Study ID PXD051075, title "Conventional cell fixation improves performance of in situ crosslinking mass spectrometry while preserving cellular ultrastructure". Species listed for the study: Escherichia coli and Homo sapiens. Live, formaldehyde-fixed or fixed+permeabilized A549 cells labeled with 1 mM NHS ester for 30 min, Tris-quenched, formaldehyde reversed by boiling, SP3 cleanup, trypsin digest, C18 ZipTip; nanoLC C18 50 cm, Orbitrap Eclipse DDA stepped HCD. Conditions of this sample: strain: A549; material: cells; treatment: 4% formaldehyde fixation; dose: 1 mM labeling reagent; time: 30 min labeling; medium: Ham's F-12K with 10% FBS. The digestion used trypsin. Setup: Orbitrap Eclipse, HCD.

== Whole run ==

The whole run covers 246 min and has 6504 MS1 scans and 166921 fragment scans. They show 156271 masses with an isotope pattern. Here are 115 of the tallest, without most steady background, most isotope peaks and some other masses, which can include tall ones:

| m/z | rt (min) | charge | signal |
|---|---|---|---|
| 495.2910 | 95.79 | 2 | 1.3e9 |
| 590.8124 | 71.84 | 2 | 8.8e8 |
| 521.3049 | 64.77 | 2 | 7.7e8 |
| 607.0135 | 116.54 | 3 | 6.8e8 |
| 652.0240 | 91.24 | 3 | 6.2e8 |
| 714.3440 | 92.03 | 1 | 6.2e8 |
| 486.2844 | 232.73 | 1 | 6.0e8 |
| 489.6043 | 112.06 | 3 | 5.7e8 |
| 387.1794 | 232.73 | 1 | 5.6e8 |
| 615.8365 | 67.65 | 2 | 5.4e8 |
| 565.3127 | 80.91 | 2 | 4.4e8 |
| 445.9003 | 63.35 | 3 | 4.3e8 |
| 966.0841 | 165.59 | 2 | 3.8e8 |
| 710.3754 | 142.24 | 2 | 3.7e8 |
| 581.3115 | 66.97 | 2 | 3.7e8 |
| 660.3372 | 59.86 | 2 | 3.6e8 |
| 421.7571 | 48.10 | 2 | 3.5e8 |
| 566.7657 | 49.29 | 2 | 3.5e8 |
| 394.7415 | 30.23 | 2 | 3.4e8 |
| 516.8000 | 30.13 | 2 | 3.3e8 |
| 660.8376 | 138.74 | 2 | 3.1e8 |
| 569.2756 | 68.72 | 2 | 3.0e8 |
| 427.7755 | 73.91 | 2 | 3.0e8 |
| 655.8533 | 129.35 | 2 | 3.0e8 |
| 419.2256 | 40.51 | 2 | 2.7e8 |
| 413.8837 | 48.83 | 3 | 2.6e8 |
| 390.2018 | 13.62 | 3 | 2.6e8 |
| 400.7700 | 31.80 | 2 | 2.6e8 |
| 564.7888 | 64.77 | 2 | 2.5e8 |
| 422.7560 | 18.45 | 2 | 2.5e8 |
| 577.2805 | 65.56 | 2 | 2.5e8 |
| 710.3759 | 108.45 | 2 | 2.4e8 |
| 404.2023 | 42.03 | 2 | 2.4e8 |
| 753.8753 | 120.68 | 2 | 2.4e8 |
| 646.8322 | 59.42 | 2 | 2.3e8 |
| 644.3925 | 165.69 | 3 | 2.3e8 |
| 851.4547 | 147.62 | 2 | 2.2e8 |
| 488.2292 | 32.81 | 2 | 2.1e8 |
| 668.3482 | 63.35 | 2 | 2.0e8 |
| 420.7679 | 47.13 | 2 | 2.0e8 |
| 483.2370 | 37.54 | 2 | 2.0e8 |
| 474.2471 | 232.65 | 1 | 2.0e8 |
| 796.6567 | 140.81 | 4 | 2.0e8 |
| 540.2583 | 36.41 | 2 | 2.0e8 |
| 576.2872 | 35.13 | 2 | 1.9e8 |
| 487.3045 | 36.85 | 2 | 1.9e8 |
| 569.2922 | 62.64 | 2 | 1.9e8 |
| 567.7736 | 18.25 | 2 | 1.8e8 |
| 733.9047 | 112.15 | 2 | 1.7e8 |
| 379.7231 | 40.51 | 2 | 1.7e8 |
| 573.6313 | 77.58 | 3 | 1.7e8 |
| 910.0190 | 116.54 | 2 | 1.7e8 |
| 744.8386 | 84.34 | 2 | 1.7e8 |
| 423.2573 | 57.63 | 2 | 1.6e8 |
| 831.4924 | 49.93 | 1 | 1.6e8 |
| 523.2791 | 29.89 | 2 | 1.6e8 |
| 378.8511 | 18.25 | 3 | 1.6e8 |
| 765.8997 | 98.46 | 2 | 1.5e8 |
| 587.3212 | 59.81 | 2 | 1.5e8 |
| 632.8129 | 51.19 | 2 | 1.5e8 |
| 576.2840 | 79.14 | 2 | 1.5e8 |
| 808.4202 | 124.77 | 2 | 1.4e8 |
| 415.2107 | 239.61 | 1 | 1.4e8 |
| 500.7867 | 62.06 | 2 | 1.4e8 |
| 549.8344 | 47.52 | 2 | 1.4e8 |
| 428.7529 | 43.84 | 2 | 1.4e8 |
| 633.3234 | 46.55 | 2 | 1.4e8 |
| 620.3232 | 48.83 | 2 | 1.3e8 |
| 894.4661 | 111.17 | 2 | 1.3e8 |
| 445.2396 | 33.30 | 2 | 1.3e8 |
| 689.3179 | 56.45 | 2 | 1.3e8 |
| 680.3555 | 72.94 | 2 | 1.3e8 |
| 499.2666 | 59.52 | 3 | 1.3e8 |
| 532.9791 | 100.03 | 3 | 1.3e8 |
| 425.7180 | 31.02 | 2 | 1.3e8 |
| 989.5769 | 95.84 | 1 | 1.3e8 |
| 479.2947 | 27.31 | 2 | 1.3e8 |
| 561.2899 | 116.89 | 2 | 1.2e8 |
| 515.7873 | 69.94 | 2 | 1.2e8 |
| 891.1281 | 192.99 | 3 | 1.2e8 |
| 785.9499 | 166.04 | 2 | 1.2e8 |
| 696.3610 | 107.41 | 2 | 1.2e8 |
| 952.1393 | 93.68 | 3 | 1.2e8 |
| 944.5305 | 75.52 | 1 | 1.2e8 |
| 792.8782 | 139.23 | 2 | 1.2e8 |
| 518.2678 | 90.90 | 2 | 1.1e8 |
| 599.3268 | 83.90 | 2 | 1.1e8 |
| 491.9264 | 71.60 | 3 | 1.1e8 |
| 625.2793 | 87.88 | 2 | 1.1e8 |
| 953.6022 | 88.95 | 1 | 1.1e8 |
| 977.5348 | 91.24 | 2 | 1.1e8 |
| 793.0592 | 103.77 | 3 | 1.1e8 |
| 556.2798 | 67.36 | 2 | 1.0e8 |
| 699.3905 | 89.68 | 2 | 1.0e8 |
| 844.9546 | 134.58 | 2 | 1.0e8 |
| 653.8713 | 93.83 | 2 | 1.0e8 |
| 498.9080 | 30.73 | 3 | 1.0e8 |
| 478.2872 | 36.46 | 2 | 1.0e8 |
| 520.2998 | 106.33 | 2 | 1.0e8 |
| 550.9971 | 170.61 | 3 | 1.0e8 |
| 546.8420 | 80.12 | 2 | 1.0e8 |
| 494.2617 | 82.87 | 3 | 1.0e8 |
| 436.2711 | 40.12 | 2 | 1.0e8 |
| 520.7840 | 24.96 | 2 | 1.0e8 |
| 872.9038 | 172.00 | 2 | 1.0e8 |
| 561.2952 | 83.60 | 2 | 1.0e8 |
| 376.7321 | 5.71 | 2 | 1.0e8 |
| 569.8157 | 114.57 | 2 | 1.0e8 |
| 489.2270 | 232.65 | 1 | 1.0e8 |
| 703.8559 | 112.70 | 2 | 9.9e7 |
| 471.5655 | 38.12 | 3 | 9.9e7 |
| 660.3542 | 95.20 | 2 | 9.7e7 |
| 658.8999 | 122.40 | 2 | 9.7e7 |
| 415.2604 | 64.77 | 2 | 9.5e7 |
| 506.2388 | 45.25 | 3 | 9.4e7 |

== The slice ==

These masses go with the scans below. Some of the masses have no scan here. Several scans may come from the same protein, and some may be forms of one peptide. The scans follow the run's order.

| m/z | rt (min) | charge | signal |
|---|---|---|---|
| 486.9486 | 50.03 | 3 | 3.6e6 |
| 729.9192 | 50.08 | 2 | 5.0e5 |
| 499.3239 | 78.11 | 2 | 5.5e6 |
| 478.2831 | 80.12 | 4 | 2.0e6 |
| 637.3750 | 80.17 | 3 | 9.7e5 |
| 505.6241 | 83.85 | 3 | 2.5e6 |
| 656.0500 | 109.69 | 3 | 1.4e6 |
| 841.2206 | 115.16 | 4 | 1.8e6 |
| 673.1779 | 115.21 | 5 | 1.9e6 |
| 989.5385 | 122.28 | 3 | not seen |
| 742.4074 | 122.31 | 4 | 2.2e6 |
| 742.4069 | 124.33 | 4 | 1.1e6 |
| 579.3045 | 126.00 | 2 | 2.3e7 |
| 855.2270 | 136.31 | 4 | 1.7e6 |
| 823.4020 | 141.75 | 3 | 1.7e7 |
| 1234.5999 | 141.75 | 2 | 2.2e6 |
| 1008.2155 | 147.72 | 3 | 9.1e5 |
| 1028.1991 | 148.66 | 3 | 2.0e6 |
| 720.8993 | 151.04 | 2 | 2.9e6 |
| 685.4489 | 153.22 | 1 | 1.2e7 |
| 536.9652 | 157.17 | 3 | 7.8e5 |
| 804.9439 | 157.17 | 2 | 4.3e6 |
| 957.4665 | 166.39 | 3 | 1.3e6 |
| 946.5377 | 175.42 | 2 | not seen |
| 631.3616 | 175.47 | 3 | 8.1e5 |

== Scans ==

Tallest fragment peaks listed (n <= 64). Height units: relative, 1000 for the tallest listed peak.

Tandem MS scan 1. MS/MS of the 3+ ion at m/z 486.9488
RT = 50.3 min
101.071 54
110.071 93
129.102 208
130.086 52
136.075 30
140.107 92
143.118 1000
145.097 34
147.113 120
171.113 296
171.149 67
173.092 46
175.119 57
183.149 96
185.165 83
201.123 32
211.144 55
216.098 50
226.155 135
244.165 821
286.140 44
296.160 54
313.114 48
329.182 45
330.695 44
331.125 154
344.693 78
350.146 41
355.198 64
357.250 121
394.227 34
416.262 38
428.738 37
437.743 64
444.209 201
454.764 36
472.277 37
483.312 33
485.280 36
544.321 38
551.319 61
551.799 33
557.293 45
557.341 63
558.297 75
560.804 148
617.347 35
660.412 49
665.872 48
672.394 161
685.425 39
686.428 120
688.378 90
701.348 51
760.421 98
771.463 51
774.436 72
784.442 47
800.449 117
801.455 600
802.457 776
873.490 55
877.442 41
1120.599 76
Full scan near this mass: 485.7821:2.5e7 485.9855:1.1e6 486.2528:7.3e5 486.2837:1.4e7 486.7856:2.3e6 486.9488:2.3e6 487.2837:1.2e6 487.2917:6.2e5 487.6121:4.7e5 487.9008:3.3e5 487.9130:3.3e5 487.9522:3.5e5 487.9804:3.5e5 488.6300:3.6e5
Best hit: KPLPDHVSIVEPK - firm
Identified fragments: 110.071 is immonium H, 129.102 is y1-H2O, 130.086 is y1-NH3, 147.113 is y1, 226.155 is b2, 244.165 is y2, 344.693 is b6^2, 350.146 is int PDH, 355.198 is y3-H2O, 394.227 is b7^2, 428.738 is b8-H2O^2, 437.743 is b8^2, 454.764 is y8^2, 472.277 is y4, 485.280 is b9-H2O^2, 551.319 is b5, 551.799 is y10-H2O^2, 560.804 is y10^2, 617.347 is y11^2, 665.872 is y12^2, 672.394 is y6, 688.378 is b6, 771.463 is y7, 1120.599 is y10
Likely interfering peptide: AVDSQILPK (2+), giving 171.113 is b2, 286.140 is b3, 357.250 is y3, 685.425 is y6, 800.449 is y7

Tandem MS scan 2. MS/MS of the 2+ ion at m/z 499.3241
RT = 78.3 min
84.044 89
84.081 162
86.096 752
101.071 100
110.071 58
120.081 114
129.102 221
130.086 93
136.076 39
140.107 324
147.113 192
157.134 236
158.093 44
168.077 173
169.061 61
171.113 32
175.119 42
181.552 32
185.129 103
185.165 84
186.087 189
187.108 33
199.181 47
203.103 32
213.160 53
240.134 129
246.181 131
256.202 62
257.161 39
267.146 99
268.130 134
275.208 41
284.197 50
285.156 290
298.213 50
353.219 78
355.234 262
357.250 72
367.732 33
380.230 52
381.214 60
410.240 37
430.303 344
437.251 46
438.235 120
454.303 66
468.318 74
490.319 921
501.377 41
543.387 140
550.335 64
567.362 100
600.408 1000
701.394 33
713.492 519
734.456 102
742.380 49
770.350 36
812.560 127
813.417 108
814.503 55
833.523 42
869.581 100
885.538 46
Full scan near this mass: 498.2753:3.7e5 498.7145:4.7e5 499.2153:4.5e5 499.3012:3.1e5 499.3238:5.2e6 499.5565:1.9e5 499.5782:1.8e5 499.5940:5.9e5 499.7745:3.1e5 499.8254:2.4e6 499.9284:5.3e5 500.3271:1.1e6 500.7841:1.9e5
Best hit: QGVLGIK[Propionyl]VK - good
Identified fragments: 84.044 is immonium Q-NH3, 84.081 is immonium K-NH3, 86.096 is immonium L/I, 101.071 is a1, 129.102 is y1-H2O, 130.086 is y1-NH3, 147.113 is y1, 158.093 is a2, 168.077 is b2-H2O, 169.061 is b2-NH3, 171.113 is int LG, 185.165 is int VL-CO, 186.087 is b2, 213.160 is int VL, 246.181 is y2, 256.202 is int K[Propionyl]V-CO, 257.161 is a3, 267.146 is b3-H2O, 268.130 is b3-NH3, 284.197 is int K[Propionyl]V, 285.156 is b3, 298.213 is int IK[Propionyl], 355.234 is int GIK[Propionyl], 357.250 is y6^2, 367.732 is b7-H2O^2, 380.230 is b4-H2O, 381.214 is b4-NH3, 430.303 is y3, 437.251 is b5-H2O, 438.235 is b5-NH3, 454.303 is int GIK[Propionyl]V, 468.318 is int LGIK[Propionyl], 490.319 is p-H2O^2, 543.387 is y4, 550.335 is b6-H2O, 600.408 is y5, 713.492 is y6, 734.456 is b7-H2O, 812.560 is y7, 833.523 is b8-H2O, 869.581 is y8

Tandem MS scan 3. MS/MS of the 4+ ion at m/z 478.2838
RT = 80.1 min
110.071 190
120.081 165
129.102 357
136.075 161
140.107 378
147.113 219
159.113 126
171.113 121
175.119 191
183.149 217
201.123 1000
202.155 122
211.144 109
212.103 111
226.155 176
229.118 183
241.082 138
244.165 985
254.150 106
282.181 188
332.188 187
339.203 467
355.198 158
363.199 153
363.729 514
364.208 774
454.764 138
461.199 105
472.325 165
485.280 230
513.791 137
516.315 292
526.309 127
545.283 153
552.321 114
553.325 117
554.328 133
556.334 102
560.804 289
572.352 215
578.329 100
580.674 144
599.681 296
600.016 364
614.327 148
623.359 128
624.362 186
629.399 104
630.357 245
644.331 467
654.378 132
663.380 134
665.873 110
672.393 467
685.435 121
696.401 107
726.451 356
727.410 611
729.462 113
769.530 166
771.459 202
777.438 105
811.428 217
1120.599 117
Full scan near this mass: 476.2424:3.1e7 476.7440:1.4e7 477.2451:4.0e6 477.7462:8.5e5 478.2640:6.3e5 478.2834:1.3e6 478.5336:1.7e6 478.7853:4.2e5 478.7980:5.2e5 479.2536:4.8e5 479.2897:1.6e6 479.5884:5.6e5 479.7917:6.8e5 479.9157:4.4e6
Compared with scan 1, this peptide measures about 451.28 Da heavier. Shared peaks include scan 1's y1, y2, y6, y7, y8^2, y10, y10^2 and y12^2. Moved by the same mass, divided by the ion's charge: that scan's b8^2 to 663.380 (b12^2 here).
Best hit: IGPK[Propionyl]KPLPDHVSIVEPK - tentative / IGPKK[Propionyl]PLPDHVSIVEPK - speculative
The peaks do not settle the modification site.
Identified fragments, assuming the first: 110.071 is immonium H, 129.102 is y1-H2O, 147.113 is y1, 171.113 is b2, 226.155 is y2-H2O, 244.165 is y2, 282.181 is b5-NH3^2, 339.203 is int GPK[Propionyl], 355.198 is y3-H2O, 454.764 is y8^2, 560.804 is y10^2, 580.674 is y15^3, 599.681 is y16^3, 600.016 is y16^3 isotope, 654.378 is y6-H2O, 663.380 is b12^2, 665.873 is y12^2, 672.393 is y6, 771.459 is y7, 1120.599 is y10

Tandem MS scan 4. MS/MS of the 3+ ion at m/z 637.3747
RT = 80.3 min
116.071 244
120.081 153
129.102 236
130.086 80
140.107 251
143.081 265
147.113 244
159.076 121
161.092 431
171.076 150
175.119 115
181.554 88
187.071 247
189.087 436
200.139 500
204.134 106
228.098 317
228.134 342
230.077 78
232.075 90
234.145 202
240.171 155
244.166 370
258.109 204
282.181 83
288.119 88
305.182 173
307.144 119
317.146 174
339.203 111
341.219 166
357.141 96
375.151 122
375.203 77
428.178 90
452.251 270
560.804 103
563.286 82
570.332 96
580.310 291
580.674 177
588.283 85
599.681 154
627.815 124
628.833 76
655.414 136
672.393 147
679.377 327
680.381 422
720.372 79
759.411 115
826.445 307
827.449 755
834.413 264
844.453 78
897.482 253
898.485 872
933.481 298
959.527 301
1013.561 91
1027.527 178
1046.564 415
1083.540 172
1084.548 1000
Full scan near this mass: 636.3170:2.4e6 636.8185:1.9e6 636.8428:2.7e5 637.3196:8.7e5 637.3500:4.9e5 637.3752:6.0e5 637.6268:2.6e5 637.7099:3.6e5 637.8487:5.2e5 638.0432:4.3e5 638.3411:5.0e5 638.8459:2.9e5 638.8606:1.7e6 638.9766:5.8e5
Best hit: IGPK[Propionyl]KPLPDHVSIVEPK - speculative / IGPKK[Propionyl]PLPDHVSIVEPK - speculative
The peaks do not settle the modification site.
Identified fragments, assuming the first: 129.102 is y1-H2O, 130.086 is y1-NH3, 147.113 is y1, 240.171 is a3, 244.166 is y2, 282.181 is b5-NH3^2, 560.804 is y10^2, 570.332 is b10^2, 580.674 is y15^3, 599.681 is y16^3, 672.393 is y6

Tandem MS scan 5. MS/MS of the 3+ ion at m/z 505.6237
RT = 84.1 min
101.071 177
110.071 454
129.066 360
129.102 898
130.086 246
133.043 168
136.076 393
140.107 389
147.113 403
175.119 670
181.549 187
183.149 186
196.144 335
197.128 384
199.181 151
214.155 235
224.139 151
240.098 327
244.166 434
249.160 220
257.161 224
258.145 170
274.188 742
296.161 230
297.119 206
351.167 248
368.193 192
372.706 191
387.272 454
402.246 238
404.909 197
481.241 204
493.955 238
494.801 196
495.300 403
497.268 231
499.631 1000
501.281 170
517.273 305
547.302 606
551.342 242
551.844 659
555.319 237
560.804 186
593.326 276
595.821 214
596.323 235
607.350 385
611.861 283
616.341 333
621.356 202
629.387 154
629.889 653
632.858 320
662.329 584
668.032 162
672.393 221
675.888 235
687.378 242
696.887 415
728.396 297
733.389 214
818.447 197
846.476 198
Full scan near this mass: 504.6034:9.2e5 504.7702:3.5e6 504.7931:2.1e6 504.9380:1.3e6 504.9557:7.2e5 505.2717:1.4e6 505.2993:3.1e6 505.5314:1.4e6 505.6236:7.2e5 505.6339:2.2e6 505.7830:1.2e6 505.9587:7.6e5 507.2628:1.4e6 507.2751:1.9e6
Best hit: K[Propionyl]PLPDHVSIVEPK - tentative
Identified fragments: 110.071 is immonium H, 129.102 is y1-H2O, 130.086 is y1-NH3, 147.113 is y1, 244.166 is y2, 372.706 is b6^2, 560.804 is y10^2, 607.350 is b5, 672.393 is y6

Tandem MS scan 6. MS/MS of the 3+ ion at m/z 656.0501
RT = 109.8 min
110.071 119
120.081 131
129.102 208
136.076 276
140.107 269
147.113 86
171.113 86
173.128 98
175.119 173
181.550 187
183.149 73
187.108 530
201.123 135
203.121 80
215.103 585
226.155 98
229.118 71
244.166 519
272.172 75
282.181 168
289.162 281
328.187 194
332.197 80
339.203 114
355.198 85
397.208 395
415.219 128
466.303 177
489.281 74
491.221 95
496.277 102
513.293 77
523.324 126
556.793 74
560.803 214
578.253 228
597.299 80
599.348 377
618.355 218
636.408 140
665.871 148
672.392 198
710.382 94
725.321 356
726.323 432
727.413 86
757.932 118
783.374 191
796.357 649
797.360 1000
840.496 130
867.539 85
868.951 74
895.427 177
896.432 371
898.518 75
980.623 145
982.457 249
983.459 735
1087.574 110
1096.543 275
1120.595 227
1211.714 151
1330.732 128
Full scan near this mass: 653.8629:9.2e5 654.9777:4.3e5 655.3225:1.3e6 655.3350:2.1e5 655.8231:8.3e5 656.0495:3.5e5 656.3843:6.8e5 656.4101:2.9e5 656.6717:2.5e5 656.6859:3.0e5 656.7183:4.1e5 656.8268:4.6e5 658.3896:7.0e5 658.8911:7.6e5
Compared with scan 1, the neutral mass is about 507.30 Da heavier. The peaks in common include scan 1's y1, y2, y6, y10, y10^2 and y12^2.
Best hit: IGPK[Propionyl]K[Propionyl]PLPDHVSIVEPK - good
Identified fragments: 110.071 is immonium H, 129.102 is y1-H2O, 147.113 is y1, 171.113 is b2, 187.108 is y3^2, 226.155 is y2-H2O, 244.166 is y2, 328.187 is y6-NH3^2, 339.203 is int GPK[Propionyl], 355.198 is y3-H2O, 466.303 is int PK[Propionyl]K[Propionyl], 523.324 is int GPK[Propionyl]K[Propionyl], 560.803 is y10^2, 599.348 is y15^3, 618.355 is y16^3, 636.408 is b5, 665.871 is y12^2, 672.392 is y6, 757.932 is y13^2, 898.518 is y15^2, 1120.595 is y10, 1330.732 is y12

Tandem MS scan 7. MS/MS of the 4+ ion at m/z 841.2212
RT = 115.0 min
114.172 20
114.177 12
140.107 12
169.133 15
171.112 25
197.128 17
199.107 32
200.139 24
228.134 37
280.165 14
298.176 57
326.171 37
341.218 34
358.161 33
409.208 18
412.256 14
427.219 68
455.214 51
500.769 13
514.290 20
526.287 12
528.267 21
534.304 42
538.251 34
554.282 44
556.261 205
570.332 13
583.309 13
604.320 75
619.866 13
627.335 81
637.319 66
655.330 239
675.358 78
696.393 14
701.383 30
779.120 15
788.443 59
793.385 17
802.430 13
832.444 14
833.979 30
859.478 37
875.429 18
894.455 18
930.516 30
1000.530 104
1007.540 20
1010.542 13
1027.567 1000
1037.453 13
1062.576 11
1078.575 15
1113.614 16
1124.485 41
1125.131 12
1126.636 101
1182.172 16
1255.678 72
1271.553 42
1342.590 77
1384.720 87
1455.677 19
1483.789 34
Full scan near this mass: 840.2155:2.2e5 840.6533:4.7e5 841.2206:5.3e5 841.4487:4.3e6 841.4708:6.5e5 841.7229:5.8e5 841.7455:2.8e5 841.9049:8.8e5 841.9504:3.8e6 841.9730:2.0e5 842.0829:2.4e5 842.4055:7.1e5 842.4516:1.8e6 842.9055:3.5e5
Best hit: IGPKK[Propionyl]PLPDHVSIVEPKDEILPTTPISEQK - speculative / IGPK[Propionyl]KPLPDHVSIVEPKDEILPTTPISEQK - speculative
The peaks do not settle the modification site.
Identified fragments, assuming the first: 171.112 is b2, 500.769 is y9^2, 570.332 is b10^2, 619.866 is b11^2, 701.383 is y6, 802.430 is y7, 833.979 is b15^2, 1000.530 is y9, 1010.542 is y18-NH3^2, 1062.576 is y19^2, 1113.614 is y10, 1125.131 is b20^2

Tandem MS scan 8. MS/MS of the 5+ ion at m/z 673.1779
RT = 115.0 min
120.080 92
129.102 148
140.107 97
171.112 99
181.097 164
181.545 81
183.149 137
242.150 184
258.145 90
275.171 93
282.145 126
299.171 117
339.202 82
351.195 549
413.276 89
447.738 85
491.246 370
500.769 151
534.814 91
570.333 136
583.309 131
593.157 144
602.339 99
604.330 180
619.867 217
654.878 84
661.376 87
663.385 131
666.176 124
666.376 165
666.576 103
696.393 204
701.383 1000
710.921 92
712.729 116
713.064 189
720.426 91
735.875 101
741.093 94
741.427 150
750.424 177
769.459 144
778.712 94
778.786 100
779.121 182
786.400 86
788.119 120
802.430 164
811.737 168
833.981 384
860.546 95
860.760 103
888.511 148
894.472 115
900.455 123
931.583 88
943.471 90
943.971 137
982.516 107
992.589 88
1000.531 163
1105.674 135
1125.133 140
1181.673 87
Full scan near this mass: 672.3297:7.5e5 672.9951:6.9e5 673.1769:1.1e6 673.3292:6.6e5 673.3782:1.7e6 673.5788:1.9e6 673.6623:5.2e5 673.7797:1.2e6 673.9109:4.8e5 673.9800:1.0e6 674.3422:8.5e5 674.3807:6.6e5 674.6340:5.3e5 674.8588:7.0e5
Best hit: IGPK[Propionyl]KPLPDHVSIVEPKDEILPTTPISEQK - tentative / IGPKK[Propionyl]PLPDHVSIVEPKDEILPTTPISEQK - speculative
The peaks do not settle the modification site.
Identified fragments, assuming the first: 129.102 is y1-H2O, 171.112 is b2, 258.145 is y2-NH3, 275.171 is y2, 339.202 is int GPK[Propionyl], 351.195 is y6^2, 491.246 is y4, 500.769 is y9^2, 570.333 is b10^2, 583.309 is int PKDEI, 604.330 is y5, 619.867 is b11^2, 663.385 is b12^2, 696.393 is int PKDEIL, 701.383 is y6, 710.921 is b13-H2O^2, 712.729 is b19^3, 713.064 is b19^3 isotope, 750.424 is b20^3, 769.459 is b14^2, 788.119 is b21^3, 802.430 is y7, 833.981 is b15^2, 982.516 is y9-H2O, 1000.531 is y9, 1125.133 is b20^2, 1181.673 is b21^2

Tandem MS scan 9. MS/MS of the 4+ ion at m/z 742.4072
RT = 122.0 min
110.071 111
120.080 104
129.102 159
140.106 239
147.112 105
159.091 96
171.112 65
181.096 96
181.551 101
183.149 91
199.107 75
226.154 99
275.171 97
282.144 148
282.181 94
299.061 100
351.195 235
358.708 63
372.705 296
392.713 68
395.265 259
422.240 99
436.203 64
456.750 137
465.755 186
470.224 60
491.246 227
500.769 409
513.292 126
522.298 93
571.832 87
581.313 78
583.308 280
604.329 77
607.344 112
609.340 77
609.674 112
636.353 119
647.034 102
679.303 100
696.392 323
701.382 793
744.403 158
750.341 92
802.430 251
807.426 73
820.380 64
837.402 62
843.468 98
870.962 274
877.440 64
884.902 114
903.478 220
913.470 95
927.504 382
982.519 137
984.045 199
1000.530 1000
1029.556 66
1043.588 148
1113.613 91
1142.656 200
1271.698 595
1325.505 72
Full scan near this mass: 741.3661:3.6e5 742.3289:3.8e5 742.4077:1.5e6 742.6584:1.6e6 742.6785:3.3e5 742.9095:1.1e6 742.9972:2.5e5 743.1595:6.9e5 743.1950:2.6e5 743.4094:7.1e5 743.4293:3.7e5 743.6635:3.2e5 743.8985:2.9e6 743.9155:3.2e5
Best hit: [Propionyl]-KPLPDHVSIVEPKDEILPTTPISEQK - tentative / K[Propionyl]PLPDHVSIVEPKDEILPTTPISEQK - speculative
The peaks do not settle the modification site.
Identified fragments, assuming the first: 110.071 is immonium H, 129.102 is y1-H2O, 147.112 is y1, 171.112 is int PT-CO, 181.096 is int PT-H2O, 199.107 is int PT, 226.154 is int PK, 275.171 is y2, 282.181 is b2, 351.195 is y6^2, 372.705 is b6^2, 392.713 is y7-H2O^2, 395.265 is b3, 422.240 is b7^2, 456.750 is b8-H2O^2, 465.755 is b8^2, 470.224 is int EPKD, 491.246 is y4, 500.769 is y9^2, 513.292 is b9-H2O^2, 522.298 is b9^2, 571.832 is b10^2, 583.308 is int PKDEI, 604.329 is y5, 607.344 is b5, 636.353 is b11^2, 696.392 is int PKDEIL, 701.382 is y6, 744.403 is b6, 802.430 is y7, 843.468 is b7, 870.962 is b15^2, 903.478 is y8, 913.470 is b8-NH3, 927.504 is b16^2, 982.519 is y9-H2O, 984.045 is b17^2, 1000.530 is y9, 1043.588 is b9, 1113.613 is y10, 1142.656 is b10, 1271.698 is b11

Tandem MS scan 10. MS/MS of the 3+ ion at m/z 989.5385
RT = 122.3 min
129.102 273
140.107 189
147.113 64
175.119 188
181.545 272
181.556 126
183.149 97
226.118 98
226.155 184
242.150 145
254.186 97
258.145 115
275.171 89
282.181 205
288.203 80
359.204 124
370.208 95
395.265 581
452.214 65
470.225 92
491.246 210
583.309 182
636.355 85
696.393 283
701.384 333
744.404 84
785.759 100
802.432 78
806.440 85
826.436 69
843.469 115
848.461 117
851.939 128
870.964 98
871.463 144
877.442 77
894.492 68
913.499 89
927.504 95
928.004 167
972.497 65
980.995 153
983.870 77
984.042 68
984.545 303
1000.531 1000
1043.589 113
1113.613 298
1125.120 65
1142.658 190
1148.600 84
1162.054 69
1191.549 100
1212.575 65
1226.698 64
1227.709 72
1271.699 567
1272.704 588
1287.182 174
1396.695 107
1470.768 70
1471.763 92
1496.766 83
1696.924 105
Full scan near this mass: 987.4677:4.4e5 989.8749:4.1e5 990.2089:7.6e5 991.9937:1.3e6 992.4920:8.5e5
Best hit: K[Propionyl]PLPDHVSIVEPKDEILPTTPISEQK - good
Identified fragments: 129.102 is y1-H2O, 147.113 is y1, 226.155 is int PK, 254.186 is a2, 258.145 is y2-NH3, 275.171 is y2, 282.181 is b2, 395.265 is b3, 470.225 is int EPKD, 491.246 is y4, 583.309 is int PKDEI, 636.355 is b11^2, 696.393 is int PKDEIL, 701.384 is y6, 744.404 is b6, 802.432 is y7, 806.440 is b14^2, 843.469 is b7, 848.461 is y15^2, 870.964 is b15^2, 871.463 is b15^2 isotope, 927.504 is b16^2, 928.004 is b16^2 isotope, 983.870 is p-NH3^3, 984.042 is b17^2, 1000.531 is y9, 1043.589 is b9, 1113.613 is y10, 1142.658 is b10, 1226.698 is y11, 1227.709 is y11 isotope, 1271.699 is b11, 1272.704 is b11 isotope, 1470.768 is y13, 1471.763 is y13 isotope

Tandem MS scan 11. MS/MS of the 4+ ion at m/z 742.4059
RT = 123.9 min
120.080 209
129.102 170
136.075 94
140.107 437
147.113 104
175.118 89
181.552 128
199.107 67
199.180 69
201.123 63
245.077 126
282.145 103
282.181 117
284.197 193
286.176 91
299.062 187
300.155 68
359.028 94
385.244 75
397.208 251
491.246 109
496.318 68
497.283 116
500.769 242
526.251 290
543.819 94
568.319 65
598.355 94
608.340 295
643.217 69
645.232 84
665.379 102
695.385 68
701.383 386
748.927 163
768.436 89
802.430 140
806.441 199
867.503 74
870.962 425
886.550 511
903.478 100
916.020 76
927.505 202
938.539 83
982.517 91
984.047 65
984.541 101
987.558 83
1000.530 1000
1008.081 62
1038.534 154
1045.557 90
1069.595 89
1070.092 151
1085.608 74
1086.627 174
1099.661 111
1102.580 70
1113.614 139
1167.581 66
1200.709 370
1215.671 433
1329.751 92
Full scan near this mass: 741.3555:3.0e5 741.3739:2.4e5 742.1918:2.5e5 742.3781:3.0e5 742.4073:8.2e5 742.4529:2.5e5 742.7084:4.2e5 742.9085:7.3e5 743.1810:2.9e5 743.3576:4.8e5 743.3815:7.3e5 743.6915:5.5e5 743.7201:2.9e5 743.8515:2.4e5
The same neutral mass as scan 10, in a different charge state, but 2 min later. A modification may sit on another residue here, which would move the fragments between the two sites. Recurring here: that scan's b16^2, b17^2, y1, y4, y6, y7, y9 and y10.
Best hit: KPLPDHVSIVEPK[Propionyl]DEILPTTPISEQK - good
Identified fragments: 129.102 is y1-H2O, 147.113 is y1, 199.107 is int PT, 201.123 is int SI, 245.077 is int DE, 282.181 is int PK[Propionyl], 300.155 is int K[Propionyl]D, 397.208 is int PK[Propionyl]D, 491.246 is y4, 500.769 is y9^2, 526.251 is int EPK[Propionyl]D, 543.819 is b10^2, 608.340 is b11^2, 701.383 is y6, 748.927 is b13^2, 802.430 is y7, 806.441 is b14^2, 870.962 is b15^2, 903.478 is y8, 927.505 is b16^2, 982.517 is y9-H2O, 984.047 is b17^2, 984.541 is b17^2 isotope, 987.558 is b9, 1000.530 is y9, 1069.595 is b10-NH3, 1086.627 is b10, 1113.614 is y10, 1215.671 is b11

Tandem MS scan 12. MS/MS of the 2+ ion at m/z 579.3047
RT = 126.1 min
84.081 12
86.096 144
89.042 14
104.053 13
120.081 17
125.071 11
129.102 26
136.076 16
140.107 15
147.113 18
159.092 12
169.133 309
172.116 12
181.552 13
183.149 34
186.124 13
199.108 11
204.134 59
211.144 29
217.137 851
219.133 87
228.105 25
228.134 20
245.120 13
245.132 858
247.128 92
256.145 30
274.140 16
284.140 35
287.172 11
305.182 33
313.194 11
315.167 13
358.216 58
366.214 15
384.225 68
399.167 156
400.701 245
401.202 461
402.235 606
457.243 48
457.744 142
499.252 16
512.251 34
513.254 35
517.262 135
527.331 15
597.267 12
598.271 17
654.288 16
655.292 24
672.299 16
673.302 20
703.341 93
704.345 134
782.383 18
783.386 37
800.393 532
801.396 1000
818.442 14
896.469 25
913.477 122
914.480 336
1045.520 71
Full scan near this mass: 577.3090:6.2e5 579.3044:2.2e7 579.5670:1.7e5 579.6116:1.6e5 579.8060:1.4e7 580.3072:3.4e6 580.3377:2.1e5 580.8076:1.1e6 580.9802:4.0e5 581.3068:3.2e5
Best hit: IMLPWDPTGK - firm
Identified fragments: 84.081 is immonium K-NH3, 86.096 is immonium L/I, 104.053 is immonium M, 129.102 is y1-H2O, 147.113 is y1, 159.092 is immonium W, 183.149 is int LP-CO, 186.124 is y2-H2O, 199.108 is int PT, 204.134 is y2, 211.144 is int LP, 217.137 is a2, 245.132 is b2, 256.145 is int PW-CO, 284.140 is int PW, 287.172 is y3-H2O, 305.182 is y3, 358.216 is b3, 384.225 is y4-H2O, 399.167 is int PWD, 400.701 is y7^2, 402.235 is y4, 457.243 is y8^2, 499.252 is y5-H2O, 512.251 is int LPWD, 517.262 is y5, 597.267 is int PWDPT, 654.288 is int PWDPTG, 703.341 is y6, 782.383 is y7-H2O, 800.393 is y7, 913.477 is y8

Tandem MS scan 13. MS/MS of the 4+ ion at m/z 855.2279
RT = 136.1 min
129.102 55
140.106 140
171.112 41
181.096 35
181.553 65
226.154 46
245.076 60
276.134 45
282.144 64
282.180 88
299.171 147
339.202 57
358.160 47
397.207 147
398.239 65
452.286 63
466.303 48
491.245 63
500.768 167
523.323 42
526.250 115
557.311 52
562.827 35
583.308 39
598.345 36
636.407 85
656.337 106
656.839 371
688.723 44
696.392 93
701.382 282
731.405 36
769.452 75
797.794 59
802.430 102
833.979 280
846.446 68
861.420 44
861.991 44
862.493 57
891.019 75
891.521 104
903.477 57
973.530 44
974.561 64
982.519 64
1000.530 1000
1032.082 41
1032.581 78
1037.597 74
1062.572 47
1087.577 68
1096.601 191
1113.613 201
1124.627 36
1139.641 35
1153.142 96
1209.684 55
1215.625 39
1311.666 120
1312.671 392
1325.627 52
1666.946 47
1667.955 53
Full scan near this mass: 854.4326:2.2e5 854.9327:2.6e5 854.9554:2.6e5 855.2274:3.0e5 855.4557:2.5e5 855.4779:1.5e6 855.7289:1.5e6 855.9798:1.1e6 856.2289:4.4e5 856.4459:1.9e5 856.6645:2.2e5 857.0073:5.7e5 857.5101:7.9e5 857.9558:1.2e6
Best hit: IGPK[Propionyl]K[Propionyl]PLPDHVSIVEPKDEILPTTPISEQK - speculative / IGPK[Propionyl]KPLPDHVSIVEPK[Propionyl]DEILPTTPISEQK - speculative
The peaks do not settle the modification site.
Identified fragments, assuming the first: 129.102 is y1-H2O, 171.112 is b2, 226.154 is int PK, 245.076 is int DE, 282.180 is int PK[Propionyl], 339.202 is int GPK[Propionyl], 358.160 is int DEI, 397.207 is int PTTP, 452.286 is b4, 466.303 is int PK[Propionyl]K[Propionyl], 491.245 is y4, 500.768 is y9^2, 523.323 is int GPK[Propionyl]K[Propionyl], 557.311 is y10^2, 583.308 is int PKDEI, 598.345 is b10^2, 636.407 is b5, 696.392 is int PKDEIL, 701.382 is y6, 731.405 is b19^3, 802.430 is y7, 861.991 is b15^2, 862.493 is b15^2 isotope, 903.477 is y8, 974.561 is b17^2, 982.519 is y9-H2O, 1000.530 is y9, 1032.082 is b18^2, 1032.581 is b18^2 isotope, 1062.572 is y19^2, 1096.601 is b19^2, 1113.613 is y10, 1153.142 is b20^2, 1209.684 is b21^2

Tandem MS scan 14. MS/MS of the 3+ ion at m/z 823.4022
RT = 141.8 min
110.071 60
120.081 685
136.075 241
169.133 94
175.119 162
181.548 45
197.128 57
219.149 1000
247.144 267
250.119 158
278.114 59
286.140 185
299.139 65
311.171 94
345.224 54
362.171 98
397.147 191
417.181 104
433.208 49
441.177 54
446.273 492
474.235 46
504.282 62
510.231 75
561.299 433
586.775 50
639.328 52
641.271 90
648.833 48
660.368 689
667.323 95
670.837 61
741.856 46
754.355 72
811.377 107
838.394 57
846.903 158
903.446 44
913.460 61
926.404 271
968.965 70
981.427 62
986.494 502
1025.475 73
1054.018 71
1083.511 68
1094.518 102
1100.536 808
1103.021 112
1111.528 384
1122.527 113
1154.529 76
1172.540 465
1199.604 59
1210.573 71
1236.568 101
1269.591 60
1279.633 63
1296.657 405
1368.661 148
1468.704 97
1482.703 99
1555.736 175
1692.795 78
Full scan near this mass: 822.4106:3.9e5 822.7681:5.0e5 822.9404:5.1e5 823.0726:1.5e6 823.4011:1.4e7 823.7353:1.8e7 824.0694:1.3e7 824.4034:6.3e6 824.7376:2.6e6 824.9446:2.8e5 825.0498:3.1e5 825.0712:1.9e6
Best hit: FVDGLMIHSGDPVNYYVDTAVR - firm
Identified fragments: 110.071 is immonium H, 120.081 is immonium F, 136.075 is immonium Y, 169.133 is int PV-CO, 175.119 is y1, 197.128 is int PV, 219.149 is a2, 247.144 is b2, 250.119 is int NY-CO, 278.114 is int NY, 286.140 is int DGL, 311.171 is int PVN, 345.224 is y3, 362.171 is b3, 397.147 is int HSGD, 417.181 is int DGLM, 441.177 is int NYY, 446.273 is y4, 474.235 is int PVNY, 561.299 is y5, 586.775 is b11^2, 648.833 is y11^2, 660.368 is y6, 741.856 is b14^2, 838.394 is y15-NH3^2, 846.903 is y15^2, 903.446 is y16^2, 913.460 is b8, 968.965 is y17^2, 986.494 is y8, 1054.018 is y19^2, 1083.511 is y9-NH3, 1100.536 is y9, 1103.021 is y20-NH3^2, 1111.528 is y20^2, 1154.529 is b11-H2O, 1172.540 is b11, 1199.604 is y10, 1269.591 is b12, 1279.633 is y11-NH3, 1296.657 is y11, 1368.661 is b13, 1468.704 is y13, 1482.703 is b14, 1555.736 is y14, 1692.795 is y15

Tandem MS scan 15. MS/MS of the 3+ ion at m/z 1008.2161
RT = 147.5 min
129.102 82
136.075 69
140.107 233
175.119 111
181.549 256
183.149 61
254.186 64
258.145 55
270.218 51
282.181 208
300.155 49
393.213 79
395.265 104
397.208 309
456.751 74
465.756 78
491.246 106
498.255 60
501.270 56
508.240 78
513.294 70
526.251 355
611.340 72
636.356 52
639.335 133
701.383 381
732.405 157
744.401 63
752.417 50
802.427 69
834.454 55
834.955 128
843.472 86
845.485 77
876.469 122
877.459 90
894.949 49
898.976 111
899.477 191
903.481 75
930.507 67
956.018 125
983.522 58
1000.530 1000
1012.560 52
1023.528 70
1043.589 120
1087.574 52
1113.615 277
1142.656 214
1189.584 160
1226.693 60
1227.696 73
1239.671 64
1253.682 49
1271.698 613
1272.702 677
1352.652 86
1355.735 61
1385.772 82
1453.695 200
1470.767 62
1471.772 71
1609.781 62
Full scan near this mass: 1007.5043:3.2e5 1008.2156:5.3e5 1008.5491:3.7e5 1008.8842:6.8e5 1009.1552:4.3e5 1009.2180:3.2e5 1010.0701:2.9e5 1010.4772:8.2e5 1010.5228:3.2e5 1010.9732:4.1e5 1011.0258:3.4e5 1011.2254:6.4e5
Against scan 11, this peptide measures about 56.03 Da heavier. Recurring here: that scan's y4, y6, y7, y8, y9 and y10. Moved by the same mass, divided by the ion's charge: scan 11's b9 to 1043.589, b10 to 1142.656, b11 to 1271.698, b11^2 to 636.356, b14^2 to 834.454.
Best hit: K[Propionyl]PLPDHVSIVEPK[Propionyl]DEILPTTPISEQK - good
Identified fragments: 129.102 is y1-H2O, 254.186 is a2, 258.145 is y2-NH3, 282.181 is b2, 300.155 is int K[Propionyl]D, 395.265 is b3, 397.208 is int PK[Propionyl]D, 456.751 is b8-H2O^2, 465.756 is b8^2, 491.246 is y4, 513.294 is b9-H2O^2, 526.251 is int EPK[Propionyl]D, 636.356 is b11^2, 639.335 is int PK[Propionyl]DEI, 701.383 is y6, 744.401 is b6, 752.417 is int PK[Propionyl]DEIL, 802.427 is y7, 834.454 is b14^2, 843.472 is b7, 876.469 is y15^2, 898.976 is b15^2, 899.477 is b15^2 isotope, 903.481 is y8, 930.507 is b8, 1000.530 is y9, 1043.589 is b9, 1113.615 is y10, 1142.656 is b10, 1226.693 is y11, 1227.696 is y11 isotope, 1253.682 is b11-H2O, 1271.698 is b11, 1272.702 is b11 isotope, 1355.735 is y12, 1470.767 is y13, 1471.772 is y13 isotope

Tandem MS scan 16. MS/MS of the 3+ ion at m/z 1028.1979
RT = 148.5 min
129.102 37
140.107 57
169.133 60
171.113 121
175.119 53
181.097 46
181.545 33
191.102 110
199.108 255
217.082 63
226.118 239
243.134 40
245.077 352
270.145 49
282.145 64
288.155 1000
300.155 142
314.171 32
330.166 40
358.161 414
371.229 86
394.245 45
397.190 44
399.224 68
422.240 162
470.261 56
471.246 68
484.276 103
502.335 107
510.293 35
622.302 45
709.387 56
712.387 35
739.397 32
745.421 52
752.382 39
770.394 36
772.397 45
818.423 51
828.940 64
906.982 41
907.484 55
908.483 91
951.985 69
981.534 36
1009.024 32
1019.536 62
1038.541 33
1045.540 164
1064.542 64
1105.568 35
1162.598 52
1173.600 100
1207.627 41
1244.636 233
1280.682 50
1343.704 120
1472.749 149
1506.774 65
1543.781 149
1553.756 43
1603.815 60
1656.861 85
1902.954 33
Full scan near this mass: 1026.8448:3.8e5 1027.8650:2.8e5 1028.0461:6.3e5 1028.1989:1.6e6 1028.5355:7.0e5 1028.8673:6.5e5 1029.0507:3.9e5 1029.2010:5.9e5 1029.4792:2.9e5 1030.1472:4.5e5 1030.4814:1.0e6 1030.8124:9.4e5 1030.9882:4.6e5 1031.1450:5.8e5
Best hit: DEILPTTPISEQKGGK[Carbamidomethyl]PEPPAMPQPVPTA - speculative / DEILPTTPISEQK[Carbamidomethyl]GGKPEPPAMPQPVPTA - speculative / DEILPTTPISEQKGGKPEPPAM[Carbamidomethyl]PQPVPTA - speculative
The peaks do not settle the modification site.
Identified fragments, assuming the first: 191.102 is y2, 217.082 is a2, 245.077 is b2, 270.145 is y3-H2O, 282.145 is int PTT-H2O, 288.155 is y3, 300.155 is int PTT, 330.166 is a3, 358.161 is b3, 397.190 is int PPAM, 399.224 is int TPIS, 422.240 is int PQPV, 471.246 is b4, 484.276 is y5, 510.293 is int PTTPI, 622.302 is int PPAMPQ, 709.387 is y7, 752.382 is b7-H2O, 770.394 is b7, 1105.568 is y11, 1207.627 is y23^2

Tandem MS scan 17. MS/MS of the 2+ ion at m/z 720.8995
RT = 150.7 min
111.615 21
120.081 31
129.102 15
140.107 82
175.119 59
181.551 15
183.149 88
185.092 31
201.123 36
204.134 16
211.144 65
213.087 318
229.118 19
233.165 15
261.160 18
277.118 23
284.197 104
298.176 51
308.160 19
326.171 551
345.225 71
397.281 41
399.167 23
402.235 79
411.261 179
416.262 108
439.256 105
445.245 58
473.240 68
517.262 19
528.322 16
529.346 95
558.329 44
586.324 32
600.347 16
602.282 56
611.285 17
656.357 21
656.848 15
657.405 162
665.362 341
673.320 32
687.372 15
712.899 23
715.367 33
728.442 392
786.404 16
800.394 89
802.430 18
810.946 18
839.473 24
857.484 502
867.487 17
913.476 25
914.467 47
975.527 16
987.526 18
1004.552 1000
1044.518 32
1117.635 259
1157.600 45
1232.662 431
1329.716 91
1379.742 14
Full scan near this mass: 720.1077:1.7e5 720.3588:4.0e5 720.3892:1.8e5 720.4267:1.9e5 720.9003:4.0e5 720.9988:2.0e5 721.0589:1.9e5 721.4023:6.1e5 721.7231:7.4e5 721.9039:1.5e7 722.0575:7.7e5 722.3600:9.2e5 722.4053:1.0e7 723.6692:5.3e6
Best hit: VK[Propionyl]IMLPWDPTGK - tentative
Identified fragments: 129.102 is y1-H2O, 204.134 is y2, 284.197 is b2, 397.281 is b3, 402.235 is y4, 517.262 is y5, 528.322 is b4, 800.394 is y7, 913.476 is y8, 1044.518 is y9, 1157.600 is y10

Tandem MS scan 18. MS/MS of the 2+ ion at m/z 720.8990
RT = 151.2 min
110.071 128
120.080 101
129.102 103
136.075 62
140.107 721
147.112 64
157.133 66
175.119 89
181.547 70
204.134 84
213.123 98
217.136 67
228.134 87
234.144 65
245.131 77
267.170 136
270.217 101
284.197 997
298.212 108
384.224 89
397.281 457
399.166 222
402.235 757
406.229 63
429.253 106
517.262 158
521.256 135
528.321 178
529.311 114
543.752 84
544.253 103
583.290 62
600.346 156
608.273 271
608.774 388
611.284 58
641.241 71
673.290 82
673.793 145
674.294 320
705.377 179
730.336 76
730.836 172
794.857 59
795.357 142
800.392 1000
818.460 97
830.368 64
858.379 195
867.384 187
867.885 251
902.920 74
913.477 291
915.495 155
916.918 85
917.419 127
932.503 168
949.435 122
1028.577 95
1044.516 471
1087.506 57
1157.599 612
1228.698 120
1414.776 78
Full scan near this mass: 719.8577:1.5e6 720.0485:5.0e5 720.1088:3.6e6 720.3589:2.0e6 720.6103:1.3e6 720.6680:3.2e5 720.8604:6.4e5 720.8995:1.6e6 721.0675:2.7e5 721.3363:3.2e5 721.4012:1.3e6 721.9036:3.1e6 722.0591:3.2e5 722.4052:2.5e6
Against scan 12, this peptide measures about 283.19 Da heavier. The peaks in common include scan 12's y1, y2, y4, y5, y7 and y8. Shifted by that mass: that scan's b2 to 528.321 (b4 here).
Best hit: VK[Propionyl]IMLPWDPTGK - good
Identified fragments: 129.102 is y1-H2O, 147.112 is y1, 204.134 is y2, 217.136 is int IM-CO, 245.131 is int IM, 267.170 is b2-NH3, 270.217 is int K[Propionyl]I-CO, 284.197 is b2, 298.212 is int K[Propionyl]I, 384.224 is y4-H2O, 397.281 is b3, 399.166 is int PWD, 402.235 is y4, 429.253 is int K[Propionyl]IM, 517.262 is y5, 528.321 is b4, 800.392 is y7, 913.477 is y8, 1044.516 is y9, 1157.599 is y10

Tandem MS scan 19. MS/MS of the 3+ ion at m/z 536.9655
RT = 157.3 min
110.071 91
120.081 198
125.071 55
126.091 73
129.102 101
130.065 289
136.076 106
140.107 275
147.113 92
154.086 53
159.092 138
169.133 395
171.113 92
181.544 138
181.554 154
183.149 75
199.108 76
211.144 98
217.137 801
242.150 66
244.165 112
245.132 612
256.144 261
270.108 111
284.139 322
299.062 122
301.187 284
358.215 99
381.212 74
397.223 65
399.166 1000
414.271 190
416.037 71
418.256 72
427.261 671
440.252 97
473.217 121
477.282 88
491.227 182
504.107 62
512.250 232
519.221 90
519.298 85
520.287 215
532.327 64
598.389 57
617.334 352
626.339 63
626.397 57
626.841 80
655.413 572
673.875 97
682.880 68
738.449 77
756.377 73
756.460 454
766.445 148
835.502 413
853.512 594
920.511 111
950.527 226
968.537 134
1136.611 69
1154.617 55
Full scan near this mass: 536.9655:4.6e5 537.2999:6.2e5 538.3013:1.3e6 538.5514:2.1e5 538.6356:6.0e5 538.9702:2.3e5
Against scan 12, the neutral mass is about 451.28 Da heavier. Shared peaks include that scan's b2, b3 and y1. Moved by the same mass: scan 12's y2 to 655.413 (y6 here), y3 to 756.460 (y7 here), y4 to 853.512 (y8 here), y5 to 968.537 (y9 here), y6 to 1154.617 (y10 here).
Best hit: IMLPWDPTGK[Propionyl]IGPK - good
Identified fragments: 129.102 is y1-H2O, 147.113 is y1, 159.092 is immonium W, 171.113 is int IG, 183.149 is int LP-CO, 199.108 is int PT, 211.144 is int LP, 217.137 is a2, 242.150 is int GK[Propionyl], 244.165 is y2, 245.132 is b2, 256.144 is int PW-CO, 284.139 is int PW, 301.187 is y3, 358.215 is b3, 397.223 is int LPW, 399.166 is int PWD, 414.271 is y4, 418.256 is y8-H2O^2, 427.261 is y8^2, 440.252 is int PTGK[Propionyl], 512.250 is int LPWD, 598.389 is y5, 617.334 is y11-H2O^2, 626.339 is y11^2, 626.841 is y11^2 isotope, 655.413 is y6, 673.875 is y12-H2O^2, 682.880 is y12^2, 738.449 is y7-H2O, 756.377 is b6, 756.460 is y7, 835.502 is y8-H2O, 853.512 is y8, 950.527 is y9-H2O, 968.537 is y9, 1136.611 is y10-H2O, 1154.617 is y10

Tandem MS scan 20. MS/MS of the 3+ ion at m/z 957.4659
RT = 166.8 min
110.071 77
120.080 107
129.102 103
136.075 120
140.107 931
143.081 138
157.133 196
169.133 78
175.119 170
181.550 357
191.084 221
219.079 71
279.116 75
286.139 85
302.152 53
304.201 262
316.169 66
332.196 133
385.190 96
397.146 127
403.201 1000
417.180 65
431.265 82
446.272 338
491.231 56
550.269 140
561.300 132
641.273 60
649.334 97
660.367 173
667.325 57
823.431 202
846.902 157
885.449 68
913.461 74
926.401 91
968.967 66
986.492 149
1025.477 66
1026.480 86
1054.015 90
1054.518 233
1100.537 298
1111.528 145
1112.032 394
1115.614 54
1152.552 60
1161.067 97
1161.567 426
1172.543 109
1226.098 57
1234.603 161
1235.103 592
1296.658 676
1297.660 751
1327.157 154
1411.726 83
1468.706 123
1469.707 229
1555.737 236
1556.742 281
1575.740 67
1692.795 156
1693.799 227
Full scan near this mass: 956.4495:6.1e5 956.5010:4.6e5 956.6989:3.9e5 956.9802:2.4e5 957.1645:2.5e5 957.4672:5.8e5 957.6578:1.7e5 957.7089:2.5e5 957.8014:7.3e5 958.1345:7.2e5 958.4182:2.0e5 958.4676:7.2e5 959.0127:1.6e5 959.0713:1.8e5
Against scan 14, this peptide measures about 402.19 Da heavier. Recurring here: that scan's y11, y13, y14, y15, y15^2, y17^2, y19^2 and y20^2. Shifted by that mass: scan 14's b2 to 649.334 (b5 here).
Best hit: SMK[Propionyl]FVDGLMIHSGDPVNYYVDTAVR - good
Identified fragments: 110.071 is immonium H, 120.080 is immonium F, 136.075 is immonium Y, 175.119 is y1, 191.084 is a2, 219.079 is b2, 286.139 is int DGL, 302.152 is int GLM, 304.201 is int K[Propionyl]F-CO, 316.169 is b5-H2O^2, 332.196 is int K[Propionyl]F, 385.190 is b3-H2O, 397.146 is int HSGD, 403.201 is b3, 417.180 is int DGLM, 431.265 is int K[Propionyl]FV, 446.272 is y4, 550.269 is b4, 561.300 is y5, 649.334 is b5, 660.367 is y6, 823.431 is y7, 846.902 is y15^2, 968.967 is y17^2, 986.492 is y8, 1054.015 is y19^2, 1100.537 is y9, 1111.528 is y20^2, 1152.552 is y21-NH3^2, 1161.067 is y21^2, 1161.567 is b10-NH3, 1234.603 is y22^2, 1296.658 is y11, 1297.660 is y11 isotope, 1468.706 is y13, 1555.737 is y14, 1556.742 is y14 isotope, 1692.795 is y15, 1693.799 is y15 isotope

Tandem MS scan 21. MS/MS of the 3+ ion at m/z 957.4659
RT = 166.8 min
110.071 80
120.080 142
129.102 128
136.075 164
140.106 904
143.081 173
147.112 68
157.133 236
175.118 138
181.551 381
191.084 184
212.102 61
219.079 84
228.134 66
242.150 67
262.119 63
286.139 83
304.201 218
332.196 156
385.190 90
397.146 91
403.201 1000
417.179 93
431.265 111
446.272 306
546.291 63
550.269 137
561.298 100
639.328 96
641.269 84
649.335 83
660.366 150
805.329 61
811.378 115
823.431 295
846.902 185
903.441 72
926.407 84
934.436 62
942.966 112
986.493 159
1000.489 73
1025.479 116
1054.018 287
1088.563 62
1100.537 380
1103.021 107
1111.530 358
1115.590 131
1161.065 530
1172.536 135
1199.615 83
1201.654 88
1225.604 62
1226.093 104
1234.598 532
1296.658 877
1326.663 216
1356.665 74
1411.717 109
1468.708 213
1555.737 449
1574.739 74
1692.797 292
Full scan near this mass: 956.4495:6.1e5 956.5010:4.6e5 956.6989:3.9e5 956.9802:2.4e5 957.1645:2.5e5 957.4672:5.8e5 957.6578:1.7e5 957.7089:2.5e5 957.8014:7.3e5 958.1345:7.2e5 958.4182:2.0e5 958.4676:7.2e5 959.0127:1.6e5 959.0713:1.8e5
Same precursor as scan 20 and at about the same time. Shared peaks include scan 20's y13, y14, y15, y15^2, y19^2, y20^2, y21^2 and y22^2.
Best hit: SMK[Propionyl]FVDGLMIHSGDPVNYYVDTAVR - good
Identified fragments: 110.071 is immonium H, 120.080 is immonium F, 136.075 is immonium Y, 175.118 is y1, 191.084 is a2, 219.079 is b2, 286.139 is int DGL, 304.201 is int K[Propionyl]F-CO, 332.196 is int K[Propionyl]F, 385.190 is b3-H2O, 397.146 is int HSGD, 403.201 is b3, 417.179 is int DGLM, 431.265 is int K[Propionyl]FV, 446.272 is y4, 546.291 is int K[Propionyl]FVD, 550.269 is b4, 561.298 is y5, 649.335 is b5, 660.366 is y6, 823.431 is y7, 846.902 is y15^2, 903.441 is y16^2, 934.436 is b17-NH3^2, 986.493 is y8, 1054.018 is y19^2, 1100.537 is y9, 1103.021 is y20-NH3^2, 1111.530 is y20^2, 1161.065 is y21^2, 1199.615 is y10, 1225.604 is y22-H2O^2, 1226.093 is y22-NH3^2, 1234.598 is y22^2, 1296.658 is y11, 1326.663 is y23^2, 1468.708 is y13, 1555.737 is y14, 1574.739 is b14, 1692.797 is y15

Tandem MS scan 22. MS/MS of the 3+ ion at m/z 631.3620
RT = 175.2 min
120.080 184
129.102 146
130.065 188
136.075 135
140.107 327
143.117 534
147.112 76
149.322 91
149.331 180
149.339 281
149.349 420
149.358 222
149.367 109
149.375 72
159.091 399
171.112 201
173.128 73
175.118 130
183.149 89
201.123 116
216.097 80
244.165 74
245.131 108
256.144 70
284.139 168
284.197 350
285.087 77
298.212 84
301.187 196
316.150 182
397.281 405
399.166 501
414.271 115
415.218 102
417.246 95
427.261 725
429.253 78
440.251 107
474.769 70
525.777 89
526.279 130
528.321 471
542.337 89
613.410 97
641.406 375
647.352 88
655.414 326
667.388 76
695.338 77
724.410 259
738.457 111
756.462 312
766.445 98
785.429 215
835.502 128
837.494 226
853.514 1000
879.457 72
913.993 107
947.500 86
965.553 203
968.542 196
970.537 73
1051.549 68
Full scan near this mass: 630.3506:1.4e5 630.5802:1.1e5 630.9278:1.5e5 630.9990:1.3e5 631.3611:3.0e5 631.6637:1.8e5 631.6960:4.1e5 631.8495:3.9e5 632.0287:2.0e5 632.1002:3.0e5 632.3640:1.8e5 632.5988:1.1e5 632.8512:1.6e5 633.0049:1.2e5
Against scan 19, this peptide measures about 283.19 Da heavier. Recurring here: scan 19's y2, y3, y4, y6, y7, y8, y8^2 and y9. Moved by the same mass: scan 19's b2 to 528.321 (b4 here), b3 to 641.406 (b5 here).
Best hit: VK[Propionyl]IMLPWDPTGK[Propionyl]IGPK - good
Identified fragments: 129.102 is y1-H2O, 143.117 is int IG-CO, 147.112 is y1, 159.091 is immonium W, 171.112 is int IG, 244.165 is y2, 245.131 is int IM, 256.144 is int PW-CO, 284.139 is int PW, 284.197 is b2, 298.212 is int K[Propionyl]I, 301.187 is y3, 397.281 is b3, 399.166 is int PWD, 414.271 is y4, 427.261 is y8^2, 429.253 is int K[Propionyl]IM, 440.251 is int PTGK[Propionyl], 528.321 is b4, 542.337 is int K[Propionyl]IML, 613.410 is a5, 641.406 is b5, 655.414 is y6, 738.457 is b6, 756.462 is y7, 835.502 is y8-H2O, 853.514 is y8, 968.542 is y9

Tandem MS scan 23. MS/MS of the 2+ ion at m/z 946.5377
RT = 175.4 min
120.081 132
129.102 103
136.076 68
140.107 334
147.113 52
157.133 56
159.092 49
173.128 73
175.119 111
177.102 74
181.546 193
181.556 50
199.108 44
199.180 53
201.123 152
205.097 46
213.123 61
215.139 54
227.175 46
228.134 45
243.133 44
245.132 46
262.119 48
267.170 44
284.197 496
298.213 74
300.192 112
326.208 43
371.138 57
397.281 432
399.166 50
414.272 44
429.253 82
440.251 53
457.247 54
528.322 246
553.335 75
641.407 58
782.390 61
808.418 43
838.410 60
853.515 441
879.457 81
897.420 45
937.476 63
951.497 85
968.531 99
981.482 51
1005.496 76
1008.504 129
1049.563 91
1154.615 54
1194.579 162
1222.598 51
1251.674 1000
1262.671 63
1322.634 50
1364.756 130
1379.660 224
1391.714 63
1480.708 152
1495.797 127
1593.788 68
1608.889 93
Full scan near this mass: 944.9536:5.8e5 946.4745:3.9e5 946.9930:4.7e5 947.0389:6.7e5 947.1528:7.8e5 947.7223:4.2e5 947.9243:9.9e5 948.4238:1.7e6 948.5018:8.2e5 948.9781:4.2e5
Same neutral mass as scan 22, in a different charge state and at about the same time. The peaks in common include scan 22's b2, b3, b4, b5, y1, y4 and y8.
Best hit: VK[Propionyl]IMLPWDPTGK[Propionyl]IGPK - good
Identified fragments: 129.102 is y1-H2O, 147.113 is y1, 159.092 is immonium W, 199.108 is int PT, 245.132 is int IM, 267.170 is b2-NH3, 284.197 is b2, 298.213 is int K[Propionyl]I, 397.281 is b3, 399.166 is int PWD, 414.272 is y4, 429.253 is int K[Propionyl]IM, 440.251 is int PTGK[Propionyl], 528.322 is b4, 553.335 is int PTGK[Propionyl]I, 641.407 is b5, 853.515 is y8, 1154.615 is y10, 1251.674 is y11, 1364.756 is y12, 1495.797 is y13, 1608.889 is y14

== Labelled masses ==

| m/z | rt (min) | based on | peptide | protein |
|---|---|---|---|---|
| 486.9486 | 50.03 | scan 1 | KPLPDHVSIVEPK | RPS3 |
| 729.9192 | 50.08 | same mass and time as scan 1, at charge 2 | KPLPDHVSIVEPK | RPS3 |
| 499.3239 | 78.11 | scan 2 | QGVLGIK[Propionyl]VK | RPS3 |
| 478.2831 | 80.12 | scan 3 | IGPK[Propionyl]KPLPDHVSIVEPK (site uncertain) | RPS3 |
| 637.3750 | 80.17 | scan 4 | IGPK[Propionyl]KPLPDHVSIVEPK (only a guess) | RPS3, if the peptide is right |
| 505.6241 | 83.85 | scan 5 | K[Propionyl]PLPDHVSIVEPK (only a guess) | RPS3, if the peptide is right |
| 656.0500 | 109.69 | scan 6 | IGPK[Propionyl]K[Propionyl]PLPDHVSIVEPK | RPS3 |
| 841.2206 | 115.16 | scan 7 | IGPKK[Propionyl]PLPDHVSIVEPKDEILPTTPISEQK (only a guess) | RPS3, if the peptide is right |
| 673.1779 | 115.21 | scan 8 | IGPK[Propionyl]KPLPDHVSIVEPKDEILPTTPISEQK (site uncertain) | RPS3 |
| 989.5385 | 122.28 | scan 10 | K[Propionyl]PLPDHVSIVEPKDEILPTTPISEQK | RPS3 |
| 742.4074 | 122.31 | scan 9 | [Propionyl]-KPLPDHVSIVEPKDEILPTTPISEQK (uncertain) | RPS3, if the peptide is right |
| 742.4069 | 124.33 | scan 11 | KPLPDHVSIVEPK[Propionyl]DEILPTTPISEQK | RPS3 |
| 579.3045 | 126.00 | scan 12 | IMLPWDPTGK | RPS3 |
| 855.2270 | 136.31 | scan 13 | IGPK[Propionyl]K[Propionyl]PLPDHVSIVEPKDEILPTTPISEQK (only a guess) | RPS3, if the peptide is right |
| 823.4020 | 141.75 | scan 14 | FVDGLMIHSGDPVNYYVDTAVR | RPS3 |
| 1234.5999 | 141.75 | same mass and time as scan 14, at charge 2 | FVDGLMIHSGDPVNYYVDTAVR | RPS3 |
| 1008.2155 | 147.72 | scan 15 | K[Propionyl]PLPDHVSIVEPK[Propionyl]DEILPTTPISEQK | RPS3 |
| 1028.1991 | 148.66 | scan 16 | DEILPTTPISEQKGGK[Carbamidomethyl]PEPPAMPQPVPTA (only a guess) | RPS3, if the peptide is right |
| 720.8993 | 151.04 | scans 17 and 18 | VK[Propionyl]IMLPWDPTGK | RPS3 |
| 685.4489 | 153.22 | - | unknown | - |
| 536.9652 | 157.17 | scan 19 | IMLPWDPTGK[Propionyl]IGPK | RPS3 |
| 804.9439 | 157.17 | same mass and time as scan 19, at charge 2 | IMLPWDPTGK[Propionyl]IGPK | RPS3 |
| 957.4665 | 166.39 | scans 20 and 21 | SMK[Propionyl]FVDGLMIHSGDPVNYYVDTAVR | RPS3 |
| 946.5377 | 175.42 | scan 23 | VK[Propionyl]IMLPWDPTGK[Propionyl]IGPK | RPS3 |
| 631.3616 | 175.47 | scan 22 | VK[Propionyl]IMLPWDPTGK[Propionyl]IGPK | RPS3 |

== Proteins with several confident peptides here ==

- Scans 1, 2, 3, 6, 8, 10, 11, 12, 14, 15, 18, 19, 20, 21, 22 and 23: 11 peptides of Small ribosomal subunit protein uS3 (RPS3, P23396). These scans cover residues 149-173 and 179-227 of its 243 residues. Scans 4, 5, 7, 9, 13, 16 and 17 may belong here too.